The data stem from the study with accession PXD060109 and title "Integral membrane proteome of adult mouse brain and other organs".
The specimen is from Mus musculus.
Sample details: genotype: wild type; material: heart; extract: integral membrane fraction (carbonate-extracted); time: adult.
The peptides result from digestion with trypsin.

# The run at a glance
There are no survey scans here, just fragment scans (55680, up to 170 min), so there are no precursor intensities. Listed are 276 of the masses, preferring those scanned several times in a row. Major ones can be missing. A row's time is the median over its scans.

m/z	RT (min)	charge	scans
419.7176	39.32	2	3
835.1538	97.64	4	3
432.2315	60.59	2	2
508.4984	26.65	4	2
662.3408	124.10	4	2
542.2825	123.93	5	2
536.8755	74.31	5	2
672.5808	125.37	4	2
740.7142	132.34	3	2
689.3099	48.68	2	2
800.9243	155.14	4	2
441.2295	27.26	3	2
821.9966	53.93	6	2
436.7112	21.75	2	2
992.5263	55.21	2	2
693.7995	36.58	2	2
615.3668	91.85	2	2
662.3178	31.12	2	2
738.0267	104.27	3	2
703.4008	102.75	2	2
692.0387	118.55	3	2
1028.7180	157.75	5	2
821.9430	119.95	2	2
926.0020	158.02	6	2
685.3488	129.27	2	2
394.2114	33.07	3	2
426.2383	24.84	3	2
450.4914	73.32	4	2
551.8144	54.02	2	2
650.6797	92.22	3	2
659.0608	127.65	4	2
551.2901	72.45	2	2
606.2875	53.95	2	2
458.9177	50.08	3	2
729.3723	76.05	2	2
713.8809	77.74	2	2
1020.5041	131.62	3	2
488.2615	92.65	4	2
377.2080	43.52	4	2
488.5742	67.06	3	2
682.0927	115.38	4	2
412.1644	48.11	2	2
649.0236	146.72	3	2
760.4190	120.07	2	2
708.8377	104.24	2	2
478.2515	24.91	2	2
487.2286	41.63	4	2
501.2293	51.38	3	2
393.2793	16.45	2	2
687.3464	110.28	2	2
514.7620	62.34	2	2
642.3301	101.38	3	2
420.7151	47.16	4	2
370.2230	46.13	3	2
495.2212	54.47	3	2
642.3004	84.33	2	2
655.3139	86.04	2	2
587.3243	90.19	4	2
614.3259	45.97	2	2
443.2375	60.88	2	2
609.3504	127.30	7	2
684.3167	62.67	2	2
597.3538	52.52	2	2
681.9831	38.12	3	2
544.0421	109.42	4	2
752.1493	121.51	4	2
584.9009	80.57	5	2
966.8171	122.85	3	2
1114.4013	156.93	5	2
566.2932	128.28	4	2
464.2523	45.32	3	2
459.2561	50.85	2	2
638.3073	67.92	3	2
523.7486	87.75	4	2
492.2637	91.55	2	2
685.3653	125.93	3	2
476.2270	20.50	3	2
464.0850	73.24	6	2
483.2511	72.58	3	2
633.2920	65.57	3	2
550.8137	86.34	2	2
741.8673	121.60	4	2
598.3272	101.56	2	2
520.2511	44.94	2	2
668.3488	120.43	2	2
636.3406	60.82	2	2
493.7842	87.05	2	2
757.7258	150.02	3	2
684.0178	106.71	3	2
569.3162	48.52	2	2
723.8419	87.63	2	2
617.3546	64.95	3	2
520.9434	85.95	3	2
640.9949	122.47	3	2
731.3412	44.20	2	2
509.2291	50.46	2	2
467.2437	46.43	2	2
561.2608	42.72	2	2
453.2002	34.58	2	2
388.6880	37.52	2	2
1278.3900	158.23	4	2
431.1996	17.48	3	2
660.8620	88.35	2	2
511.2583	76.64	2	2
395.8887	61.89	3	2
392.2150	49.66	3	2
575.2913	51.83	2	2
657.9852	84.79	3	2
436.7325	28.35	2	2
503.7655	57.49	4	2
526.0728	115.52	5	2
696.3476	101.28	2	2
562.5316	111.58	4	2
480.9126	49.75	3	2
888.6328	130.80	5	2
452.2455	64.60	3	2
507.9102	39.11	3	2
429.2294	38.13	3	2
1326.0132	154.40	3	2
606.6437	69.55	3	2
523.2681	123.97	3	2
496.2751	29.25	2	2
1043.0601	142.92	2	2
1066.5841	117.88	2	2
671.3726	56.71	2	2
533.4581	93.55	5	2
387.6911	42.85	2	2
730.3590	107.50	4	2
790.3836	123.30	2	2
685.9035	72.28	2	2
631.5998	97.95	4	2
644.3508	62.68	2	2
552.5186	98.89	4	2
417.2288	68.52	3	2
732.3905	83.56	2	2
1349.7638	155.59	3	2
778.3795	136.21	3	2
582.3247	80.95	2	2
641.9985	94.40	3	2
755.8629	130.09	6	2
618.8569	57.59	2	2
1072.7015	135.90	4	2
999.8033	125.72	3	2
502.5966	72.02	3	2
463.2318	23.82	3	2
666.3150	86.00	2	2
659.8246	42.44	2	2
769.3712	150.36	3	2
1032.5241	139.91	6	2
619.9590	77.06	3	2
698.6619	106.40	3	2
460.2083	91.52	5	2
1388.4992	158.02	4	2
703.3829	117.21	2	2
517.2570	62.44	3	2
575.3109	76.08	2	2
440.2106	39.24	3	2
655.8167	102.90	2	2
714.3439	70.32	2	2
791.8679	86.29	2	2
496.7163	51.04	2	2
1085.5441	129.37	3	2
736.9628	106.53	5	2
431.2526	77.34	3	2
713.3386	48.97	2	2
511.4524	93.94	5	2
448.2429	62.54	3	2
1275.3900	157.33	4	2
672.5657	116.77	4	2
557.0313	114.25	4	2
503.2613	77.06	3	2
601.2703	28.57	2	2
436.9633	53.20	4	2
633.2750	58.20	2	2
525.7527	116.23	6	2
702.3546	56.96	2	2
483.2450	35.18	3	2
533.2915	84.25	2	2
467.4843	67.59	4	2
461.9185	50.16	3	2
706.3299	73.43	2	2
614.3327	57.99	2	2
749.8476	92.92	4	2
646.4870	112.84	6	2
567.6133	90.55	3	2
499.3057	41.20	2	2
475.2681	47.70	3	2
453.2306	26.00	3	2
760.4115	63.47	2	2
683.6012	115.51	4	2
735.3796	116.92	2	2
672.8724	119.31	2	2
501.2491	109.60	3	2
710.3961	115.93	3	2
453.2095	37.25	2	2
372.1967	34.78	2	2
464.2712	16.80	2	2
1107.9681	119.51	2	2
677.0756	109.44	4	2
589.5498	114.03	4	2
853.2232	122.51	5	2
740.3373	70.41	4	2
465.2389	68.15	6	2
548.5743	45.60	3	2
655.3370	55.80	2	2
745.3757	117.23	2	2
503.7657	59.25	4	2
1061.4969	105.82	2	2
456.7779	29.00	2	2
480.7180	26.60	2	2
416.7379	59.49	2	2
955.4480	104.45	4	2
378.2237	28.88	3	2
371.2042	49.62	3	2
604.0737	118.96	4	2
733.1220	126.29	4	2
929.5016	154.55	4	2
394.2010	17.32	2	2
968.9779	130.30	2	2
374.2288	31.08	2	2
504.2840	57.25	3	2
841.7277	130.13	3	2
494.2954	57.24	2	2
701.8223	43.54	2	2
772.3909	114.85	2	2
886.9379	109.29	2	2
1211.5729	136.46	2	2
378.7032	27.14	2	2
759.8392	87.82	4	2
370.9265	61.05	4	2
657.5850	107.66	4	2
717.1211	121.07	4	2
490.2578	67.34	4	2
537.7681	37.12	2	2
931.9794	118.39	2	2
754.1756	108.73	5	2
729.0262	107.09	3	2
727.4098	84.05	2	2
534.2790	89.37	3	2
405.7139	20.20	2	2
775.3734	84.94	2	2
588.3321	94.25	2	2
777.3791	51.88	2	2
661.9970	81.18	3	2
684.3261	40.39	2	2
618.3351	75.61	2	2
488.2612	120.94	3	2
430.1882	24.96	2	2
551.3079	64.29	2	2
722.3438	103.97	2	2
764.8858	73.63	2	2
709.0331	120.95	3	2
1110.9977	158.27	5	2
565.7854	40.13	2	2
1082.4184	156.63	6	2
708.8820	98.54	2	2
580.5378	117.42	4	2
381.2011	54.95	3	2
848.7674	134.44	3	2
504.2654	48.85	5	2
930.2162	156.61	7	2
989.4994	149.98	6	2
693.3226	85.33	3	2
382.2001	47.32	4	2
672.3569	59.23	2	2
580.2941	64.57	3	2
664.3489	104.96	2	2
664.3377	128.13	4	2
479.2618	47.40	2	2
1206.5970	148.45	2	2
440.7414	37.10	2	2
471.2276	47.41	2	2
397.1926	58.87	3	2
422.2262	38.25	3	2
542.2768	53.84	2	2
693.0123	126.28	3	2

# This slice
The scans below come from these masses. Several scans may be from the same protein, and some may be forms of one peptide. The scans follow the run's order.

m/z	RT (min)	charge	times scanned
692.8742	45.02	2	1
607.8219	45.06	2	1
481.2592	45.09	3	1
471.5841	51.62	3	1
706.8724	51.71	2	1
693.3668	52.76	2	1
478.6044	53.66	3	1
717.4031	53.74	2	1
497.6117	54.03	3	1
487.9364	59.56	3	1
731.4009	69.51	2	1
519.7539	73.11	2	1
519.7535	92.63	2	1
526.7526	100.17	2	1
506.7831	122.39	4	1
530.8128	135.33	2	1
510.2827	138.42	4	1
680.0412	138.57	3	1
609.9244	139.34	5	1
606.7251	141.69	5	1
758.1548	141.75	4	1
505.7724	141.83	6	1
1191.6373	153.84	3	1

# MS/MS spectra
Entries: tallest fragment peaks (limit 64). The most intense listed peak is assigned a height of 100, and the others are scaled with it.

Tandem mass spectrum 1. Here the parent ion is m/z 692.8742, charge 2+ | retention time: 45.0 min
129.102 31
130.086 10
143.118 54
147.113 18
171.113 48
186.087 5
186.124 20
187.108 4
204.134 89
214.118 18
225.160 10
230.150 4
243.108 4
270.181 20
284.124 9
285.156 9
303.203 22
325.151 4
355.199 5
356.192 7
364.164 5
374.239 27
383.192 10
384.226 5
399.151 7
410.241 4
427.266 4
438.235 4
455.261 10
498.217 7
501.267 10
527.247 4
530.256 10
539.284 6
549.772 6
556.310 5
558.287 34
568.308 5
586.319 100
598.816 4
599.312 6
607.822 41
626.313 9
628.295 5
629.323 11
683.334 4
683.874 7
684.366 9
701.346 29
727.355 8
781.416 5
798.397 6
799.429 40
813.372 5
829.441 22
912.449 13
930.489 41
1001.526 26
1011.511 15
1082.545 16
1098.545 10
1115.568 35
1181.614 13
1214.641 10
Ions assigned: 147.113 y1+ +K, 204.134 y2+ +G, 303.203 y3+ +V, 374.239 y4+ +A, 586.319 y6+ +PD, 701.346 y7+ +D, 829.441 y8+ +K, 930.489 y9+ +T, 1001.526 y10+ +A, 501.267 y10++, 1115.568 y11+ +N, 558.287 y11++, 1214.641 y12+ +V, 607.822 y12++, 171.113 b2+ +GI, 270.181 b3+ +V, 384.226 b4+ +N, 455.261 b5+ +A, 556.310 b6+ +T, 799.429 b8+ +KD, 1011.511 b10+ +PD, 1082.545 b11+ +A, 1181.614 b12+ +V, 129.102 y1-H2O+, 130.086 y1-NH3+, 186.124 y2-H2O+, 187.108 y2-NH3+, 568.308 y6-H2O+, 683.334 y7-H2O+, 1098.545 y11-NH3+, 549.772 y11-NH3++, 598.816 y12-H2O++, 599.312 y12-NH3++, 438.235 b5-NH3+, 539.284 b6-NH3+, 781.416 b8-H2O+, 143.118 a2+, 427.266 a5+, 683.874 precursor-H2O++, 684.366 precursor-NH3++, 186.087 internal NA, 214.118 internal VN, 230.150 internal TK, 284.124 internal PDA, 285.156 internal VNA, 383.192 internal PDAV, 399.151 internal DPDA
Possible identities:
1. GIVNATKDPDAVGK, 0.99

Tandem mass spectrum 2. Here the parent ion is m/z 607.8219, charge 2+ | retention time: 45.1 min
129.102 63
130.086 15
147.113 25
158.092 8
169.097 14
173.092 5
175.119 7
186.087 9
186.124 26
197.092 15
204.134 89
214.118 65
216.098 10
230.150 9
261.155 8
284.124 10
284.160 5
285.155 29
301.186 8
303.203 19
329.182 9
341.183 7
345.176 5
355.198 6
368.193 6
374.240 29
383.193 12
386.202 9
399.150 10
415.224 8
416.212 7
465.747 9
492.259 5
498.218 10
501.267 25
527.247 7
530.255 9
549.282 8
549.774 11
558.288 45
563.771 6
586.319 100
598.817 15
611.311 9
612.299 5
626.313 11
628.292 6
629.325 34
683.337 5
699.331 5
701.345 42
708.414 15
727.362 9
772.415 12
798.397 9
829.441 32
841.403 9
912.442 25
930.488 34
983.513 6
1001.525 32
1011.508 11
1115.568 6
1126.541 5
Relative to scan 1, this peptide measures about 170.10 Da lighter. Recurring here: that scan's y6+, y7+, y8+, y9+, y10+, y10++, y11+ and y11++. Shifted by that mass: scan 1's b4+ to 214.118 (b2+ here), b5+ to 285.155 (b3+ here), b6+ to 386.202 (b4+ here), b8+ to 629.325 (b6+ here), b10+ to 841.403 (b8+ here).
Ions assigned: 147.113 y1+ +K, 204.134 y2+ +G, 303.203 y3+ +V, 374.240 y4+ +A, 586.319 y6+ +PD, 701.345 y7+ +D, 829.441 y8+ +K, 415.224 y8++, 930.488 y9+ +T, 465.747 y9++, 1001.525 y10+ +A, 501.267 y10++, 1115.568 y11+ +N, 558.288 y11++, 214.118 b2+ +VN, 285.155 b3+ +A, 386.202 b4+ +T, 629.325 b6+ +KD, 841.403 b8+ +PD, 912.442 b9+ +A, 1011.508 b10+ +V, 129.102 y1-H2O+, 130.086 y1-NH3+, 683.337 y7-H2O+, 983.513 y10-H2O+, 492.259 y10-H2O++, 549.282 y11-H2O++, 549.774 y11-NH3++, 197.092 b2-NH3+, 368.193 b4-H2O+, 611.311 b6-H2O+, 612.299 b6-NH3+, 186.124 a2+, 598.817 precursor-H2O++, 158.092 internal NA-CO, 173.092 internal AT, 186.087 internal NA, 230.150 internal TK, 284.124 internal PDA, 301.186 internal ATK, 341.183 internal KDP, 345.176 internal TKD, 383.193 internal PDAV, 399.150 internal DPDA, 416.212 internal ATKD
Possible identities:
1. VNATKDPDAVGK, 0.99

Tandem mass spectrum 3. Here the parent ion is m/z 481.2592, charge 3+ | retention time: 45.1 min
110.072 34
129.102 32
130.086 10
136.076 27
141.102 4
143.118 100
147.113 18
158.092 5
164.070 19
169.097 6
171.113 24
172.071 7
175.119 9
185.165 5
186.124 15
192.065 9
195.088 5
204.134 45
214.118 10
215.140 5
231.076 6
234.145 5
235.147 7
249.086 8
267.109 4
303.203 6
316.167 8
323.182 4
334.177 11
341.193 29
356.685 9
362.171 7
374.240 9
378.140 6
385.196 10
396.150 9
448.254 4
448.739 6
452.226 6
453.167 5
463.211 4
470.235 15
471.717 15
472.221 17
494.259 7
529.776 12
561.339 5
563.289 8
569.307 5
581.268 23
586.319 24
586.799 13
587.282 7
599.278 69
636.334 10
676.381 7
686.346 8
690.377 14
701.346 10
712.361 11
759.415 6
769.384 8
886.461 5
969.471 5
Relative to scan 1, this peptide measures about 57.02 Da heavier. Shared peaks include that scan's b2+, y1+, y2+, y3+, y4+, y6+ and y7+. Moved by the same mass, divided by the ion's charge: scan 1's y8+ to 886.461, y10++ to 529.776, y11++ to 586.799, y12++ to 636.334.
Ions assigned: 147.113 y1+ +K, 204.134 y2+ +G, 303.203 y3+ +V, 374.240 y4+ +A, 586.319 y6+ +PD, 701.346 y7+ +D, 886.461 y8+ +K(cam), 494.259 y9++ +T, 529.776 y10++ +A, 586.799 y11++ +N, 636.334 y12++ +V, 171.113 b2+ +GI, 129.102 y1-H2O+, 130.086 y1-NH3+, 186.124 y2-H2O+, 143.118 a2+
Possible identities:
1. GIVNATK(cam)DPDAVGK, 0.90

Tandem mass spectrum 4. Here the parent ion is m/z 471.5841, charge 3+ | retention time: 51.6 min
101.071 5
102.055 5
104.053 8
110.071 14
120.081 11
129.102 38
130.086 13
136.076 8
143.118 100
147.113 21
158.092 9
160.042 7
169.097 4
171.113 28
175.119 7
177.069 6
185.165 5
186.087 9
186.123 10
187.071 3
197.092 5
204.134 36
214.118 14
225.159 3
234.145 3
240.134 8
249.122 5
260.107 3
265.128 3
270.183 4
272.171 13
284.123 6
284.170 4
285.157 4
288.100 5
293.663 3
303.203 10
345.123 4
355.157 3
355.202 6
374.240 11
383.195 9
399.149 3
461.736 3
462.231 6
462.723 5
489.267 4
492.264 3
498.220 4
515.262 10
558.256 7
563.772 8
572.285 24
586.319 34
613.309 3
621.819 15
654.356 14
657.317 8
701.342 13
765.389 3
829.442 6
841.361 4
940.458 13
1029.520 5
Against scan 1, the neutral mass is about 28.00 Da heavier. Shared peaks include scan 1's b3+, y1+, y2+, y3+, y4+, y6+, y7+ and y8+. Shifted by that mass, divided by the ion's charge: scan 1's y10+ to 1029.520, y10++ to 515.262, y11++ to 572.285, y12++ to 621.819.
Ions assigned: 147.113 y1+ +K, 204.134 y2+ +G, 303.203 y3+ +V, 374.240 y4+ +A, 489.267 y5+ +D, 586.319 y6+ +P, 293.663 y6++, 701.342 y7+ +D, 829.442 y8+ +K, 1029.520 y10+ +AT(fo), 515.262 y10++, 572.285 y11++ +N, 621.819 y12++ +V, 171.113 b2+ +GI, 270.183 b3+ +V, 129.102 y1-H2O+, 130.086 y1-NH3+, 186.123 y2-H2O+, 563.772 y11-NH3++, 613.309 y12-NH3++, 143.118 a2+, 158.092 internal NA-CO, 186.087 internal NA, 187.071 internal DA, 214.118 internal VN, 284.123 internal PDA, 285.157 internal VNA, 383.195 internal PDAV, 399.149 internal DPDA
Possible identities:
1. GIVNAT(fo)KDPDAVGK, 0.90

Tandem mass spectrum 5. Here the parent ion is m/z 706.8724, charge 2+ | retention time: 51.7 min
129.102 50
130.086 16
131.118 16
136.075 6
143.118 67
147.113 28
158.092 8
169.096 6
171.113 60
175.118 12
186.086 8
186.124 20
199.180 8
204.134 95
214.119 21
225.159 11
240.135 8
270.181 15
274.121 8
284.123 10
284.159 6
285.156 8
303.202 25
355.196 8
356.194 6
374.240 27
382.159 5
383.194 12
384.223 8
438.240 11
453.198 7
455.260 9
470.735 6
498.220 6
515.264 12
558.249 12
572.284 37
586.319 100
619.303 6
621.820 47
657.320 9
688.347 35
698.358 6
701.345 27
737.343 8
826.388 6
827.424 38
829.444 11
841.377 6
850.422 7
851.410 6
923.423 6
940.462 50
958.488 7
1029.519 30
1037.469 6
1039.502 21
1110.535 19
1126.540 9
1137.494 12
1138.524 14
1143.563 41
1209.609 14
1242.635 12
Same neutral mass as scan 4, at another charge and at about the same time. Recurring here: that scan's y4+, y6+, y7+, y8+, y10+, y10++, y11++ and y12++.
Ions assigned: 147.113 y1+ +K, 204.134 y2+ +G, 303.202 y3+ +V, 374.240 y4+ +A, 586.319 y6+ +PD, 701.345 y7+ +D, 829.444 y8+ +K, 958.488 y9+ +T(fo), 1029.519 y10+ +A, 515.264 y10++, 1143.563 y11+ +N, 572.284 y11++, 1242.635 y12+ +V, 621.820 y12++, 171.113 b2+ +GI, 270.181 b3+ +V, 384.223 b4+ +N, 455.260 b5+ +A, 827.424 b8+ +T(fo)KD, 1039.502 b10+ +PD, 1110.535 b11+ +A, 1209.609 b12+ +V, 129.102 y1-H2O+, 130.086 y1-NH3+, 186.124 y2-H2O+, 470.735 y9-H2O++, 1126.540 y11-NH3+, 143.118 a2+, 698.358 precursor-NH3++, 158.092 internal NA-CO, 186.086 internal NA, 214.119 internal VN, 284.123 internal PDA, 285.156 internal VNA, 383.194 internal PDAV
Possible identities:
1. GIVNAT(fo)KDPDAVGK, 0.90

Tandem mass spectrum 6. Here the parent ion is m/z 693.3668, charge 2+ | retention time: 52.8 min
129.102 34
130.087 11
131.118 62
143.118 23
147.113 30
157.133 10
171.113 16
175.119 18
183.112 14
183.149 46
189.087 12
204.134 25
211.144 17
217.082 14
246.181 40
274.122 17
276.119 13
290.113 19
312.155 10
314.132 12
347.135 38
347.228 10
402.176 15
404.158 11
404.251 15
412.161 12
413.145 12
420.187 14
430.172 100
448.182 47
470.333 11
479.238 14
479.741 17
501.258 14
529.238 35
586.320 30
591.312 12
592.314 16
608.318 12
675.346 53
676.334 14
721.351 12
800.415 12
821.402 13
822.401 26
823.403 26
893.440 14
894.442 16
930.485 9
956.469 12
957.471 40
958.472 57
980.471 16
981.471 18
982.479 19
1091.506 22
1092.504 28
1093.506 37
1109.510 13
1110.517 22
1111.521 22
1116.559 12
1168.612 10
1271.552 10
Relative to scan 1, this peptide measures about 0.99 Da heavier. The peaks in common include scan 1's b2+, y1+, y2+, y6+ and y9+. Moved by the same mass, divided by the ion's charge: scan 1's b8+ to 800.415, y11+ to 1116.559, y12++ to 608.318.
Ions assigned: 147.113 y1+ +K, 204.134 y2+ +G, 586.320 y6+, 930.485 y9+ +TKD, 1116.559 y11+ +N(deam)A, 608.318 y12++ +V, 171.113 b2+ +GI, 800.415 b8+, 129.102 y1-H2O+, 130.087 y1-NH3+, 143.118 a2+
Possible identities:
1. GIVN(deam)ATKDPDAVGK, 0.75

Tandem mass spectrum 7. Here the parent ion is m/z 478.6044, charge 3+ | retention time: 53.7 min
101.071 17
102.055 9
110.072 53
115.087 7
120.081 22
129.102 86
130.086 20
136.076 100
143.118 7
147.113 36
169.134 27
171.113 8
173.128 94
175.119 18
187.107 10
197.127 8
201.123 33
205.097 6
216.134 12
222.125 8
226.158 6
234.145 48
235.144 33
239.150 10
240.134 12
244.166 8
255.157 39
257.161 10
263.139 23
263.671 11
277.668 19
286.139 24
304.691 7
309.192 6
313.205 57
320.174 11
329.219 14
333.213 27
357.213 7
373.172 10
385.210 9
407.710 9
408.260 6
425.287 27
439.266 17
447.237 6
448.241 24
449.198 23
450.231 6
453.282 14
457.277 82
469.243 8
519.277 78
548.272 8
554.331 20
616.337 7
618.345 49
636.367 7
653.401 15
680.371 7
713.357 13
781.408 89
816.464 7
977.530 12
Ions assigned: 147.113 y1+ +K, 234.145 y2+ +S, 333.213 y3+ +V, 448.241 y4+ +D, 519.277 y5+ +A, 618.345 y6+ +V, 781.408 y7+ +Y, 977.530 y9+ +PV, 201.123 b2+ +TV, 329.219 b3+ +K, 457.277 b4+ +Q, 554.331 b5+ +P, 277.668 b5++, 653.401 b6+ +V, 816.464 b7+ +Y, 129.102 y1-H2O+, 130.086 y1-NH3+, 216.134 y2-H2O+, 439.266 b4-H2O+, 636.367 b6-NH3+, 173.128 a2+, 143.118 internal VA-CO, 169.134 internal PV-CO, 171.113 internal VA, 187.107 internal VS, 197.127 internal PV, 235.144 internal VY-CO, 257.161 internal KQ, 263.139 internal VY, 286.139 internal VAD, 373.172 internal ADVS, 385.210 internal VADV, 453.282 internal VKQP, 101.071 immonium Q, 136.076 immonium Y
Possible identities:
1. TVKQPVYVADVSK, 0.99

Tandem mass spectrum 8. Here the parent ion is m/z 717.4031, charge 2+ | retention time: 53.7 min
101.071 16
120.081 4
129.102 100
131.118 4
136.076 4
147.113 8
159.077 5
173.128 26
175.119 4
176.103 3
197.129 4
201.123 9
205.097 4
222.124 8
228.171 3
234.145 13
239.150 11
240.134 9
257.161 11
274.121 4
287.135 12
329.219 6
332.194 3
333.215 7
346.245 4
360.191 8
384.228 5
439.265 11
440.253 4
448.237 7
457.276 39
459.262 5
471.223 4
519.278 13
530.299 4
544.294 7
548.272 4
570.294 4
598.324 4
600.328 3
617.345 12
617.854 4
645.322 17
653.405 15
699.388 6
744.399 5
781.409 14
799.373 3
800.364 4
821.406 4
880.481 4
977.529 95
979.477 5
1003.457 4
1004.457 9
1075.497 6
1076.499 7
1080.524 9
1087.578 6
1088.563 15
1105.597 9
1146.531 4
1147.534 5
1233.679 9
Same neutral mass as scan 7, at another charge and at about the same time. Shared peaks include that scan's b6+, y1+, y2+, y3+, y4+, y5+, y7+ and y9+.
Ions assigned: 147.113 y1+ +K, 234.145 y2+ +S, 333.215 y3+ +V, 448.237 y4+ +D, 519.278 y5+ +A, 781.409 y7+ +YV, 880.481 y8+ +V, 977.529 y9+ +P, 1105.597 y10+ +Q, 1233.679 y11+ +K, 617.345 y11++, 201.123 b2+ +TV, 329.219 b3+ +K, 457.276 b4+ +Q, 653.405 b6+ +PV, 129.102 y1-H2O+, 600.328 y6-H2O+, 1087.578 y10-H2O+, 1088.563 y10-NH3+, 544.294 y10-H2O++, 439.265 b4-H2O+, 440.253 b4-NH3+, 173.128 a2+, 197.129 internal PV, 228.171 internal VK, 257.161 internal KQ, 360.191 internal PVY, 459.262 internal PVYV, 530.299 internal PVYVA, 645.322 internal PVYVAD, 101.071 immonium Q, 136.076 immonium Y
Possible identities:
1. TVKQPVYVADVSK, 0.99

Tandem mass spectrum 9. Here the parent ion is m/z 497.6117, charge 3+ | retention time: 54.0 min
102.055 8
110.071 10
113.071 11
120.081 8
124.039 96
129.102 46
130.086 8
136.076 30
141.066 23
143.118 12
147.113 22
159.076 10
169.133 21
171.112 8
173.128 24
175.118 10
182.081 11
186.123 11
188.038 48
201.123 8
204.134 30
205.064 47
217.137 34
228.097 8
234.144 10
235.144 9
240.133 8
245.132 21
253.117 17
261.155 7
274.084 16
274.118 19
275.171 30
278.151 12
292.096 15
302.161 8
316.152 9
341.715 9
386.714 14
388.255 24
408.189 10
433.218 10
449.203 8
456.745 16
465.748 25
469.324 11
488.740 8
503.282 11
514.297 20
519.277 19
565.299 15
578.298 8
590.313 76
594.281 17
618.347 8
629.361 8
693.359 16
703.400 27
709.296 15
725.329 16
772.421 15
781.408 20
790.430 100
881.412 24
Ions assigned: 147.113 y1+ +K, 234.144 y2+ +S, 519.277 y5+ +ADV, 618.347 y6+ +V, 781.408 y7+ +Y, 159.076 b1+ +(cam)-T, 514.297 b4+ +VKQ, 129.102 y1-H2O+, 130.086 y1-NH3+, 240.133 b2-H2O+, 136.076 immonium Y
Possible identities:
1. (cam)-TVKQPVYVADVSK, 0.25
2. TVK(cam)QPVYVADVSK, 0.15

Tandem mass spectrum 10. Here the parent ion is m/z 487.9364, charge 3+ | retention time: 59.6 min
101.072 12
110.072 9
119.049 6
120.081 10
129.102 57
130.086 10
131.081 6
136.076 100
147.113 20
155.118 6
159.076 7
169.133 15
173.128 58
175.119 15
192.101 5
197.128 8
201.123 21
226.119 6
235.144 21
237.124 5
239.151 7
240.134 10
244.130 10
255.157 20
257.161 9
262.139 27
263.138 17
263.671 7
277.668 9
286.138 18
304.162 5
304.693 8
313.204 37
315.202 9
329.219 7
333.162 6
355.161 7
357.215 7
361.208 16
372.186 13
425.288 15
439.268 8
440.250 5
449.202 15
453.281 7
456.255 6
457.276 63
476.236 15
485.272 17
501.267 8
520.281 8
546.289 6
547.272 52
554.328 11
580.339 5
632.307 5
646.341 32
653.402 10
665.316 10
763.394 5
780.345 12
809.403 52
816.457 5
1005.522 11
Relative to scan 8, the neutral mass is about 28.00 Da heavier. The peaks in common include that scan's b2+, b3+, b4+, b6+ and y1+. Moved by the same mass: that scan's y2+ to 262.139, y3+ to 361.208, y4+ to 476.236, y5+ to 547.272, y7+ to 809.403.
Ions assigned: 147.113 y1+ +K, 262.139 y2+ +S(fo), 361.208 y3+ +V, 476.236 y4+ +D, 547.272 y5+ +A, 646.341 y6+ +V, 809.403 y7+ +Y, 1005.522 y9+ +PV, 201.123 b2+ +TV, 329.219 b3+ +K, 457.276 b4+ +Q, 554.328 b5+ +P, 277.668 b5++, 653.402 b6+ +V, 816.457 b7+ +Y, 129.102 y1-H2O+, 130.086 y1-NH3+, 244.130 y2-H2O+, 439.268 b4-H2O+, 440.250 b4-NH3+, 485.272 b9-NH3++, 173.128 a2+, 169.133 internal PV-CO, 197.128 internal PV, 226.119 internal QP, 235.144 internal VY-CO, 257.161 internal KQ, 263.138 internal VY, 286.138 internal VAD, 449.202 internal YVAD, 453.281 internal VKQP, 101.072 immonium Q, 136.076 immonium Y
Possible identities:
1. TVKQPVYVADVS(fo)K, 0.90

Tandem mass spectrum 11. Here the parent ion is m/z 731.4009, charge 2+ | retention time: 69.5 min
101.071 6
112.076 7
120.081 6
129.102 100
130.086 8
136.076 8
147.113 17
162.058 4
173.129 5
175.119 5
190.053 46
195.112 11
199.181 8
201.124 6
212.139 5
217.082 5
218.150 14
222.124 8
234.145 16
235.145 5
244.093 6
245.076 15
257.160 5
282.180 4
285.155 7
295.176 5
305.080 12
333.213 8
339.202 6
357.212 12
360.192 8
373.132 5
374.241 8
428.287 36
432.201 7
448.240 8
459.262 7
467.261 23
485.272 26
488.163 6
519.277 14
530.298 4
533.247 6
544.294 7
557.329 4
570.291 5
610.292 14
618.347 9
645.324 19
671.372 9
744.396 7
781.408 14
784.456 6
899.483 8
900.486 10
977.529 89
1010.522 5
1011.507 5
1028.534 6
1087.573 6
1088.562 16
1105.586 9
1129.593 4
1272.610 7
Ions assigned: 147.113 y1+ +K, 234.145 y2+ +S, 333.213 y3+ +V, 448.240 y4+ +D, 519.277 y5+ +A, 618.347 y6+ +V, 781.408 y7+ +Y, 977.529 y9+ +PV, 1105.586 y10+ +Q, 201.124 b2+ +TV, 357.212 b3+ +K(fo), 485.272 b4+ +Q, 1129.593 b10+, 129.102 y1-H2O+, 130.086 y1-NH3+, 1087.573 y10-H2O+, 1088.562 y10-NH3+, 544.294 y10-H2O++, 339.202 b3-H2O+, 467.261 b4-H2O+, 173.129 a2+, 360.192 internal PVY, 459.262 internal PVYV, 530.298 internal PVYVA, 645.324 internal PVYVAD, 101.071 immonium Q, 136.076 immonium Y
Possible identities:
1. TVK(fo)QPVYVADVSK, 0.45
2. (fo)-TVKQPVYVADVSK, 0.40
3. T(fo)VKQPVYVADVSK, 0.05

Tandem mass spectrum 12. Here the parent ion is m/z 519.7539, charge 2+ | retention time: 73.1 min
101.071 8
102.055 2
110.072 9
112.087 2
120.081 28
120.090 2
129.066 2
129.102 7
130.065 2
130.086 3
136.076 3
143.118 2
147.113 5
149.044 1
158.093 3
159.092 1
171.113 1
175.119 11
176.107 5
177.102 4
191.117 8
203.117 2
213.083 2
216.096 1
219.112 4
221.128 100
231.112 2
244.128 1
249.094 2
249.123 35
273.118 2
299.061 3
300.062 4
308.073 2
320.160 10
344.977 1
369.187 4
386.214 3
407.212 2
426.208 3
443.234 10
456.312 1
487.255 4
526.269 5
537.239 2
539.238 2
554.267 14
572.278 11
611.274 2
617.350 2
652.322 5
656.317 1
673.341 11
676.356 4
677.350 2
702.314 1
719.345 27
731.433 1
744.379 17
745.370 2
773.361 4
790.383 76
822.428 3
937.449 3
Ions assigned: 175.119 y1+ +R, 386.214 y3+ +PN, 443.234 y4+ +G, 572.278 y5+ +T(fo), 719.345 y6+ +F, 790.383 y7+ +A, 937.449 y8+ +F, 249.123 b2+ +TF, 320.160 b3+ +A, 158.093 y1-NH3+, 369.187 y3-NH3+, 426.208 y4-NH3+, 554.267 y5-H2O+, 702.314 y6-NH3+, 773.361 y7-NH3+, 231.112 b2-H2O+, 221.128 a2+, 191.117 internal FA-CO, 219.112 internal FA, 112.087 immonium R-NH3, 120.081 immonium F
Possible identities:
1. TFAFT(fo)GPNR, 0.90

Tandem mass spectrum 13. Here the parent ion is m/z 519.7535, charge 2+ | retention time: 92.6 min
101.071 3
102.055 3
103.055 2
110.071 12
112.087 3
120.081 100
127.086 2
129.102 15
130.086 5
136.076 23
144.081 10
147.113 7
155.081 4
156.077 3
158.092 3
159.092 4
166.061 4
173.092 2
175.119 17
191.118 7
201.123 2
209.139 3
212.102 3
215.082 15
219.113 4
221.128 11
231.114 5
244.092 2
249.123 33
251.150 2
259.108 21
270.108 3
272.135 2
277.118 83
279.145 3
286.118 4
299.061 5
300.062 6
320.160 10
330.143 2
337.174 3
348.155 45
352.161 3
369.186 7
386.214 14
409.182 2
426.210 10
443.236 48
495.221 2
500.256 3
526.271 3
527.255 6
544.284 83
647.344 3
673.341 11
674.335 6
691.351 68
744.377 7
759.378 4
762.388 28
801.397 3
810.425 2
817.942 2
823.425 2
The same precursor as scan 12, but 20 min later. A modification may sit on another residue here, which would move the fragments between the two sites. Shared peaks include scan 12's y1+, y3+ and y4+.
Ions assigned: 175.119 y1+ +R, 386.214 y3+ +PN, 443.236 y4+ +G, 544.284 y5+ +T, 691.351 y6+ +F, 762.388 y7+ +A, 277.118 b2+ +(fo)-TF, 348.155 b3+ +A, 495.221 b4+ +F, 158.092 y1-NH3+, 272.135 y2-NH3+, 369.186 y3-NH3+, 426.210 y4-NH3+, 526.271 y5-H2O+, 527.255 y5-NH3+, 673.341 y6-H2O+, 337.174 y6-H2O++, 744.377 y7-H2O+, 259.108 b2-H2O+, 330.143 b3-H2O+, 102.055 a1+, 249.123 a2+, 320.160 a3+, 127.086 internal GP-CO, 155.081 internal GP, 191.118 internal FA-CO, 212.102 internal PN, 219.113 internal FA, 112.087 immonium R-NH3, 120.081 immonium F
Possible identities:
1. (fo)-TFAFTGPNR, 0.80
2. T(fo)FAFTGPNR, 0.05

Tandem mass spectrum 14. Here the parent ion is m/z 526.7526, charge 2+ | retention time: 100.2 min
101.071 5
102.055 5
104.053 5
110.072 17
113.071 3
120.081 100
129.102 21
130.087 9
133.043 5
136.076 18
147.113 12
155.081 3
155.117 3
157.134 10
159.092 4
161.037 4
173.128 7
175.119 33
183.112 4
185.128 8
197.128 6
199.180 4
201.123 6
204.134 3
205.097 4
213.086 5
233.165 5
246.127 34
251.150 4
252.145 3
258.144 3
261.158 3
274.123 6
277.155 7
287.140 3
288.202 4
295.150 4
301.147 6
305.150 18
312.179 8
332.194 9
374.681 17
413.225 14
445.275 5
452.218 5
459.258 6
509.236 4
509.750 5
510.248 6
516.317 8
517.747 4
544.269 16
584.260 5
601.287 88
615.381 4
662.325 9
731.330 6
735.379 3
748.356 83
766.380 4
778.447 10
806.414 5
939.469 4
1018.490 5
Ions assigned: 175.119 y1+ +R, 312.179 y2+ +H, 413.225 y3+ +T, 544.269 y4+ +M, 601.287 y5+ +G, 301.147 y5++, 748.356 y6+ +F, 374.681 y6++, 305.150 b2+ +(fo)-YI, 452.218 b3+ +F, 509.236 b4+ +G, 295.150 y2-NH3+, 584.260 y5-NH3+, 731.330 y6-NH3+, 287.140 b2-H2O+, 277.155 a2+, 517.747 precursor-H2O++, 205.097 internal FG, 233.165 internal IF-CO, 261.158 internal IF, 104.053 immonium M, 110.072 immonium H, 120.081 immonium F, 136.076 immonium Y
Possible identities:
1. (fo)-YIFGMTHR, 0.85

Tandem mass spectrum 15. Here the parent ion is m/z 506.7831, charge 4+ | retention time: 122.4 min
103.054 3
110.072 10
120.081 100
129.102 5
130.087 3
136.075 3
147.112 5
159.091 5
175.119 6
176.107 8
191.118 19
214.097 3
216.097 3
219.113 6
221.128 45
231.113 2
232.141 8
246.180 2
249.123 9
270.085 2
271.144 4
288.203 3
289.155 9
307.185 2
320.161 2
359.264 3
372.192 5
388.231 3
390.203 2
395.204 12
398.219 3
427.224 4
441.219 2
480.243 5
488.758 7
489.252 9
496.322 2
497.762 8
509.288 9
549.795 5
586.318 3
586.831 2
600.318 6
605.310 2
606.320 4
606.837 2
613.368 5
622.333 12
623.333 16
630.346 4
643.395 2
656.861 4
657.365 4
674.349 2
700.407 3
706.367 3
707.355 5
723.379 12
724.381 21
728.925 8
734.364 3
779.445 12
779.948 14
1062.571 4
Ions assigned: 147.112 y1+ +K, 246.180 y2+ +V, 359.264 y3+ +L, 496.322 y4+ +H, 643.395 y5+ +F, 700.407 y11++, 728.925 y12++ +G, 779.445 y13++ +T, 249.123 b2+ +TF, 320.161 b3+ +A, 129.102 y1-H2O+, 130.087 y1-NH3+, 231.113 b2-H2O+, 221.128 a2+, 191.118 internal FA-CO, 219.113 internal FA, 398.219 internal LFH, 110.072 immonium H, 120.081 immonium F, 136.075 immonium Y, 779.948 y13++ isotope
Possible identities:
1. TFAFTGPNRYLLFHLVK, 0.99

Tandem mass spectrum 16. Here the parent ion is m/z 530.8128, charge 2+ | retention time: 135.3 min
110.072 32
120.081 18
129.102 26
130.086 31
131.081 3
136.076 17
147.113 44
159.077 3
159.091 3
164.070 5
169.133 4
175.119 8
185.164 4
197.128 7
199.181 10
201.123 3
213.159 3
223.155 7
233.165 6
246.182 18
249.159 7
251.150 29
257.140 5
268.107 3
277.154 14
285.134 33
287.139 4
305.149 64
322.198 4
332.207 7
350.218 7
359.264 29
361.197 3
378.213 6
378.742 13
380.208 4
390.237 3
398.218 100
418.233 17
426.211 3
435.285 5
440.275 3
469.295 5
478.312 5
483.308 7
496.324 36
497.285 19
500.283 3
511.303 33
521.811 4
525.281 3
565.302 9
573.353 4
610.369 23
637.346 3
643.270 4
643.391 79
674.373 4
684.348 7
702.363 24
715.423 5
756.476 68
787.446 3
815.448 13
Compared with scan 15, the neutral mass is about 963.49 Da lighter. The peaks in common include that scan's y1+, y2+, y3+, y4+ and y5+.
Ions assigned: 147.113 y1+ +K, 246.182 y2+ +V, 359.264 y3+ +L, 496.324 y4+ +H, 643.391 y5+ +F, 322.198 y5++, 756.476 y6+ +L, 378.742 y6++, 435.285 y7++ +L, 305.149 b2+ +(fo)-YL, 418.233 b3+ +L, 565.302 b4+ +F, 702.363 b5+ +H, 815.448 b6+ +L, 129.102 y1-H2O+, 130.086 y1-NH3+, 478.312 y4-H2O+, 287.139 b2-H2O+, 684.348 b5-H2O+, 164.070 a1+, 277.154 a2+, 390.237 a3+, 787.446 a6+, 521.811 precursor-H2O++, 185.164 internal LV-CO, 213.159 internal LV, 223.155 internal HL-CO, 251.150 internal HL, 257.140 internal FH-CO, 285.134 internal FH, 350.218 internal HLV, 398.218 internal LFH, 497.285 internal FHLV, 511.303 internal LLFH, 110.072 immonium H, 120.081 immonium F, 136.076 immonium Y
Possible identities:
1. (fo)-YLLFHLVK, 0.90

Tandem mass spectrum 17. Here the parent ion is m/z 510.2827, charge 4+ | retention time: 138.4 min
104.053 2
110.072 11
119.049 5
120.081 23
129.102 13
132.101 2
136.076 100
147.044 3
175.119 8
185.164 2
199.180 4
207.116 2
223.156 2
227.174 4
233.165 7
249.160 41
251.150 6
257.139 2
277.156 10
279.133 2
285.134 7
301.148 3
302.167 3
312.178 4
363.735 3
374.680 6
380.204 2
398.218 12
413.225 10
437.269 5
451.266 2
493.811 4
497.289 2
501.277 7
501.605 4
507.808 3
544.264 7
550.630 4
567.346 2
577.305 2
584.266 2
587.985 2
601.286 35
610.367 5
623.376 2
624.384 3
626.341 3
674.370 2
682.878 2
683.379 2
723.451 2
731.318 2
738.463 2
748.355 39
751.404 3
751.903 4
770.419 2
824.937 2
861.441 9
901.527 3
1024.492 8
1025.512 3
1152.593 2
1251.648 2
Compared with scan 14, this peptide measures about 985.61 Da heavier. Shared peaks include that scan's y1+, y2+, y3+, y4+, y5+, y5++, y6+ and y6++.
Ions assigned: 175.119 y1+ +R, 312.178 y2+ +H, 413.225 y3+ +T, 207.116 y3++, 544.264 y4+ +M, 601.286 y5+ +G, 301.148 y5++, 748.355 y6+ +F, 374.680 y6++, 861.441 y7+ +I, 1024.492 y8+ +Y, 1152.593 y9+ +K, 1251.648 y10+ +V, 626.341 y10++, 682.878 y11++ +L, 751.404 y12++ +H, 501.277 y12+++, 824.937 y13++ +F, 587.985 y14+++ +L, 277.156 b2+ +YL, 674.370 b5+ +LFH, 507.808 b8++ +LVK, 584.266 y5-NH3+, 731.318 y6-NH3+, 249.160 a2+, 199.180 internal LL-CO, 223.156 internal HL-CO, 227.174 internal LL, 251.150 internal HL, 257.139 internal FH-CO, 285.134 internal FH, 398.218 internal LFH, 497.289 internal FHLV, 104.053 immonium M, 110.072 immonium H, 120.081 immonium F, 136.076 immonium Y, 683.379 y11++ isotope, 751.903 y12++ isotope
Possible identities:
1. YLLFHLVKYIFGMTHR, 0.99

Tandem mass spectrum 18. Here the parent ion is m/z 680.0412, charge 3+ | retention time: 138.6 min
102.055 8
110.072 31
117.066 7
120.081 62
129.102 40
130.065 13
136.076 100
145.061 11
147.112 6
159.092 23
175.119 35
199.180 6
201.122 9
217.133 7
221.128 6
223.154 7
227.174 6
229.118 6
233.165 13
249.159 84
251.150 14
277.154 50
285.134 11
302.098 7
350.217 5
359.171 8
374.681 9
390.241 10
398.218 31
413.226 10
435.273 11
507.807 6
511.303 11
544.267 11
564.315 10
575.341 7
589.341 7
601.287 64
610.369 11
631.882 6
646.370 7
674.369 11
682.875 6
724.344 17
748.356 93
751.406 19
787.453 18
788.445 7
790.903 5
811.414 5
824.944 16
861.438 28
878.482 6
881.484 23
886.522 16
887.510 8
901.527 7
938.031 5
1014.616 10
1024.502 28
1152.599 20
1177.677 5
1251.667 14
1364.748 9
The same neutral mass as scan 17, at another charge and at about the same time. Shared peaks include scan 17's y6++, y7+, y8+, y9+, y10+, y11++, y12++ and y13++.
Ions assigned: 175.119 y1+ +R, 413.226 y3+ +TH, 544.267 y4+ +M, 601.287 y5+ +G, 748.356 y6+ +F, 374.681 y6++, 861.438 y7+ +I, 1024.502 y8+ +Y, 1152.599 y9+ +K, 1251.667 y10+ +V, 1364.748 y11+ +L, 682.875 y11++, 751.406 y12++ +H, 824.944 y13++ +F, 881.484 y14++ +L, 938.031 y15++ +L, 277.154 b2+ +YL, 390.241 b3+ +L, 674.369 b5+ +FH, 787.453 b6+ +L, 886.522 b7+ +V, 1014.616 b8+ +K, 507.807 b8++, 1177.677 b9+ +Y, 589.341 b9++, 249.159 a2+, 646.370 a5+, 199.180 internal LL-CO, 223.154 internal HL-CO, 227.174 internal LL, 251.150 internal HL, 285.134 internal FH, 350.217 internal HLV, 398.218 internal LFH, 511.303 internal LLFH, 110.072 immonium H, 120.081 immonium F, 136.076 immonium Y
Possible identities:
1. YLLFHLVKYIFGMTHR, 0.99

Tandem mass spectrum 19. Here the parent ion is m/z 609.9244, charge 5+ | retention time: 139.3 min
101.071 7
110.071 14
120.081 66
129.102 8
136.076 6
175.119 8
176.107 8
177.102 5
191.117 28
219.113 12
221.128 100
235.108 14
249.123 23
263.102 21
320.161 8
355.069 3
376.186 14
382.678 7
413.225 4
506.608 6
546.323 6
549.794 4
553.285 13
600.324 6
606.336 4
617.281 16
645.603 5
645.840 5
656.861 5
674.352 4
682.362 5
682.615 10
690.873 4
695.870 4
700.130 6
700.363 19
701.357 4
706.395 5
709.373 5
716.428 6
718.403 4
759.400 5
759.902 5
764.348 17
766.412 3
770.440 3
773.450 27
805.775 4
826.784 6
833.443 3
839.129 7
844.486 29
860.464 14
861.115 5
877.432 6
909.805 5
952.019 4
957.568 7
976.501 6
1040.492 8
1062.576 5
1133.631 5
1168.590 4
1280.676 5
Compared with scan 15, this peptide measures about 1021.48 Da heavier. Recurring here: that scan's b2+ and b3+. Shifted by that mass: that scan's y1+ to 1168.590 (y9+ here).
Ions assigned: 175.119 y1+ +R, 413.225 y3+ +TH, 617.281 y5+ +GM(ox), 764.348 y6+ +F, 382.678 y6++, 877.432 y7+ +I, 1040.492 y8+ +Y, 1168.590 y9+ +K, 690.873 y11++ +LV, 759.400 y12++ +H, 506.608 y12+++, 826.784 y20+++, 860.464 y21+++ +T, 249.123 b2+ +TF, 320.161 b3+ +A, 833.443 b14++, 553.285 y5-CH4SO+, 976.501 y8-CH4SO+, 682.362 b12-H2O++, 221.128 a2+, 191.117 internal FA-CO, 219.113 internal FA, 110.071 immonium H, 120.081 immonium F, 136.076 immonium Y, 759.902 y12++ isotope
Possible identities:
1. TFAFTGPNRYLLFHLVKYIFGM(ox)THR, 0.99

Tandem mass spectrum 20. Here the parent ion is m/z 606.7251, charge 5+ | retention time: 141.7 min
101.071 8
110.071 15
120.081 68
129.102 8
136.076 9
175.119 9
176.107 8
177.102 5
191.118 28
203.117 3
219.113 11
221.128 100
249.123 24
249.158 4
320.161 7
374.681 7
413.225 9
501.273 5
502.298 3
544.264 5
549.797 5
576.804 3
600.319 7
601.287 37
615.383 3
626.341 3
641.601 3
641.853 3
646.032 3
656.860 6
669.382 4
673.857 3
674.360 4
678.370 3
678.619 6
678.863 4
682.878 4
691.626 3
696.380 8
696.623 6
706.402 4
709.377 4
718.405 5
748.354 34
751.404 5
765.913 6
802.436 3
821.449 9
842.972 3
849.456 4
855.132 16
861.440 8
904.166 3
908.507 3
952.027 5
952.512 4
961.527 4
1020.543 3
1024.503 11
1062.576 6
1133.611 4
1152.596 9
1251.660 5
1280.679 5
Relative to scan 19, this peptide measures about 16.00 Da lighter. The peaks in common include scan 19's b2+, b3+, y1+ and y3+. Moved by the same mass, divided by the ion's charge: that scan's y5+ to 601.287, y6+ to 748.354, y6++ to 374.681, y7+ to 861.440, y8+ to 1024.503.
Ions assigned: 175.119 y1+ +R, 413.225 y3+ +TH, 544.264 y4+ +M, 601.287 y5+ +G, 748.354 y6+ +F, 374.681 y6++, 861.440 y7+ +I, 1024.503 y8+ +Y, 1152.596 y9+ +K, 576.804 y9++, 1251.660 y10+ +V, 626.341 y10++, 682.878 y11++ +L, 751.404 y12++ +H, 501.273 y12+++, 802.436 y19+++, 821.449 y20+++ +G, 855.132 y21+++ +T, 904.166 y22+++ +F, 249.123 b2+ +TF, 320.161 b3+ +A, 669.382 b17+++, 952.512 b24+++, 674.360 y11-NH3++, 221.128 a2+, 191.118 internal FA-CO, 219.113 internal FA, 110.071 immonium H, 120.081 immonium F, 136.076 immonium Y
Possible identities:
1. TFAFTGPNRYLLFHLVKYIFGMTHR, 0.99

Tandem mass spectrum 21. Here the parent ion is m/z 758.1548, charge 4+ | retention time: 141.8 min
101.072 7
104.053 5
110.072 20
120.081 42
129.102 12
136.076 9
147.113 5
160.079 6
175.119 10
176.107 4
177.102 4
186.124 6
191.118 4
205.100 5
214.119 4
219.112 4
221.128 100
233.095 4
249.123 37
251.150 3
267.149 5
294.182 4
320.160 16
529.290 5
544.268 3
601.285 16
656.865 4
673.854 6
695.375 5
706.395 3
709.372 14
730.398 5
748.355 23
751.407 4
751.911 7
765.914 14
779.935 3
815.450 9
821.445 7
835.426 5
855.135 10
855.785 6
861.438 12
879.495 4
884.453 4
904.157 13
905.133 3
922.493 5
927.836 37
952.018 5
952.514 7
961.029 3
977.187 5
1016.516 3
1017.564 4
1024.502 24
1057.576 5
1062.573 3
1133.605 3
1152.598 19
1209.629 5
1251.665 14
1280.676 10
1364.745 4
Same neutral mass as scan 20, in a different charge state and at about the same time. Recurring here: that scan's y7+, y8+, y9+, y10+, y12++, y20+++, y21+++ and y22+++.
Ions assigned: 175.119 y1+ +R, 544.268 y4+ +MTH, 601.285 y5+ +G, 748.355 y6+ +F, 861.438 y7+ +I, 1024.502 y8+ +Y, 1152.598 y9+ +K, 1251.665 y10+ +V, 1364.745 y11+ +L, 751.407 y12++ +H, 821.445 y20+++, 855.135 y21+++ +T, 904.157 y22+++ +F, 927.836 y23+++ +A, 249.123 b2+ +TF, 320.160 b3+ +A, 221.128 a2+, 191.118 internal FA-CO, 205.100 internal MT-CO, 219.112 internal FA, 233.095 internal MT, 251.150 internal HL, 104.053 immonium M, 110.072 immonium H, 120.081 immonium F, 136.076 immonium Y, 751.911 y12++ isotope
Possible identities:
1. TFAFTGPNRYLLFHLVKYIFGMTHR, 0.99

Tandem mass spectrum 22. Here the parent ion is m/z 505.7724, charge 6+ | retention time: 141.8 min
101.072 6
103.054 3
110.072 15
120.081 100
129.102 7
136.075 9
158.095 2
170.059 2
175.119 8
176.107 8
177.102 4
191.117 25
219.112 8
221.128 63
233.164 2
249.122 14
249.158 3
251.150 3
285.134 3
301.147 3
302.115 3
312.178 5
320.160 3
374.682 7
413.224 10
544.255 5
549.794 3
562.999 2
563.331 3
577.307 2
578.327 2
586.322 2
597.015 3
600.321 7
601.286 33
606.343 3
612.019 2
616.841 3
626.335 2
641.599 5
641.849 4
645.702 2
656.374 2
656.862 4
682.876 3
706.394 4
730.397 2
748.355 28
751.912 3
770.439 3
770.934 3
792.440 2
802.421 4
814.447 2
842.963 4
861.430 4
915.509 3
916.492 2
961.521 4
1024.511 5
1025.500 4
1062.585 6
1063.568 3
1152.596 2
The same neutral mass as scan 21, in a different charge state and at about the same time. Recurring here: that scan's b2+, b3+, y1+, y5+, y6+, y7+, y8+ and y9+.
Ions assigned: 175.119 y1+ +R, 312.178 y2+ +H, 413.224 y3+ +T, 601.286 y5+ +GM, 301.147 y5++, 748.355 y6+ +F, 374.682 y6++, 861.430 y7+ +I, 1024.511 y8+ +Y, 1152.596 y9+ +K, 626.335 y10++ +V, 682.876 y11++ +L, 249.122 b2+ +TF, 320.160 b3+ +A, 158.095 y1-NH3+, 221.128 a2+, 191.117 internal FA-CO, 219.112 internal FA, 251.150 internal HL, 285.134 internal FH, 110.072 immonium H, 120.081 immonium F, 136.075 immonium Y
Possible identities:
1. TFAFTGPNRYLLFHLVKYIFGMTHR, 0.99

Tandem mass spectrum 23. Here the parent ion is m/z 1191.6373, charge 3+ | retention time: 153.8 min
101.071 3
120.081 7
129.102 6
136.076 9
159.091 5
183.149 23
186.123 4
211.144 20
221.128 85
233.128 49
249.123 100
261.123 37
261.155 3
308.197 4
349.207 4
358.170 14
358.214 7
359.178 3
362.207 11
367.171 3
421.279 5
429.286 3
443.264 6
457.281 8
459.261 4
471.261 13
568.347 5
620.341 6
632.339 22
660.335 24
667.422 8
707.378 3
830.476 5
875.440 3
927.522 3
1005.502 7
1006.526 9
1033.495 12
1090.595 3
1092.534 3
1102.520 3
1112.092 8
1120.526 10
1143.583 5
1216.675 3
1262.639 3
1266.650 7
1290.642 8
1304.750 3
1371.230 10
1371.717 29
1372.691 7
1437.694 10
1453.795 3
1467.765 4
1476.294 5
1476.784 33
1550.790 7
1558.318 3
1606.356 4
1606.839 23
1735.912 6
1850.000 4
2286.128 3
Ions assigned: 349.207 y3+ +TTK, 632.339 y5+ +PW, 1005.502 y8+ +PFE, 1120.526 y9+ +S(fo), 1290.642 y11+ +GL, 1437.694 y12+ +F, 1550.790 y13+ +L, 1735.912 y15+ +GK, 1371.230 y23++, 1476.294 y25++ +PL, 1606.356 y27++ +PY, 249.123 b2+ +TF, 362.207 b3+ +I, 459.261 b4+ +P, 129.102 y1-H2O+, 1102.520 y9-H2O+, 1467.765 y25-NH3++, 221.128 a2+, 183.149 internal IP-CO, 186.123 internal GK, 211.144 internal IP, 233.128 internal PY-CO, 261.123 internal PY, 308.197 internal PLP, 358.214 internal FIP, 421.279 internal PLPL, 457.281 internal PLFV, 471.261 internal IPYP, 568.347 internal PLPLF, 620.341 internal PLFVY, 667.422 internal PLPLFV, 707.378 internal PLFVYS, 120.081 immonium F, 136.076 immonium Y, 159.091 immonium W
Possible identities:
1. TFIPYPLPLFVYSWIGKLFGLS(fo)PFEPWTTK, 0.35

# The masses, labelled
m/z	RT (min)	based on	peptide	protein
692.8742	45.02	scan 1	GIVNATKDPDAVGK	Ndufa9
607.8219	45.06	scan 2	VNATKDPDAVGK	Ndufa9
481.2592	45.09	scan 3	GIVNATK(cam)DPDAVGK	Ndufa9
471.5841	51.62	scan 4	GIVNAT(fo)KDPDAVGK	Ndufa9
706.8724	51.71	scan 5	GIVNAT(fo)KDPDAVGK	Ndufa9
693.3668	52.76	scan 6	GIVN(deam)ATKDPDAVGK (uncertain)	Ndufa9, if the peptide is right
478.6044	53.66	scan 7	TVKQPVYVADVSK	Ndufa9
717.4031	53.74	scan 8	TVKQPVYVADVSK	Ndufa9
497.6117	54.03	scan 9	(cam)-TVKQPVYVADVSK (only a guess)	Ndufa9, if the peptide is right
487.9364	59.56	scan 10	TVKQPVYVADVS(fo)K	Ndufa9
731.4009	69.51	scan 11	TVK(fo)QPVYVADVSK (site uncertain)	Ndufa9
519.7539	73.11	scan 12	TFAFT(fo)GPNR	Ndufa9
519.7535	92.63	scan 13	(fo)-TFAFTGPNR (site uncertain)	Ndufa9
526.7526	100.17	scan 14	(fo)-YIFGMTHR	Ndufa9
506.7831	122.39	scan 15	TFAFTGPNRYLLFHLVK	Ndufa9
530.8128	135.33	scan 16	(fo)-YLLFHLVK	Ndufa9
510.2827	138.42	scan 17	YLLFHLVKYIFGMTHR	Ndufa9
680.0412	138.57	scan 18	YLLFHLVKYIFGMTHR	Ndufa9
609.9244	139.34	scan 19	TFAFTGPNRYLLFHLVKYIFGM(ox)THR	Ndufa9
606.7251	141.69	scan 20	TFAFTGPNRYLLFHLVKYIFGMTHR	Ndufa9
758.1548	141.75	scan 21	TFAFTGPNRYLLFHLVKYIFGMTHR	Ndufa9
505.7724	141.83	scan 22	TFAFTGPNRYLLFHLVKYIFGMTHR	Ndufa9
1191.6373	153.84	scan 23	TFIPYPLPLFVYSWIGKLFGLS(fo)PFEPWTTK (only a guess)	Ndufa9, if the peptide is right

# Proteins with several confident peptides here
- Scans 1, 2, 3, 4, 5, 7, 8, 10, 11, 12, 13, 14, 15, 16, 17, 18, 19, 20, 21 and 22: 9 peptides of NADH dehydrogenase [ubiquinone] 1 alpha subcomplex subunit 9, mitochondrial (Ndufa9, Q9DC69). These scans cover residues 235-286 of its 377 residues. Scans 6, 9 and 23 may belong here too.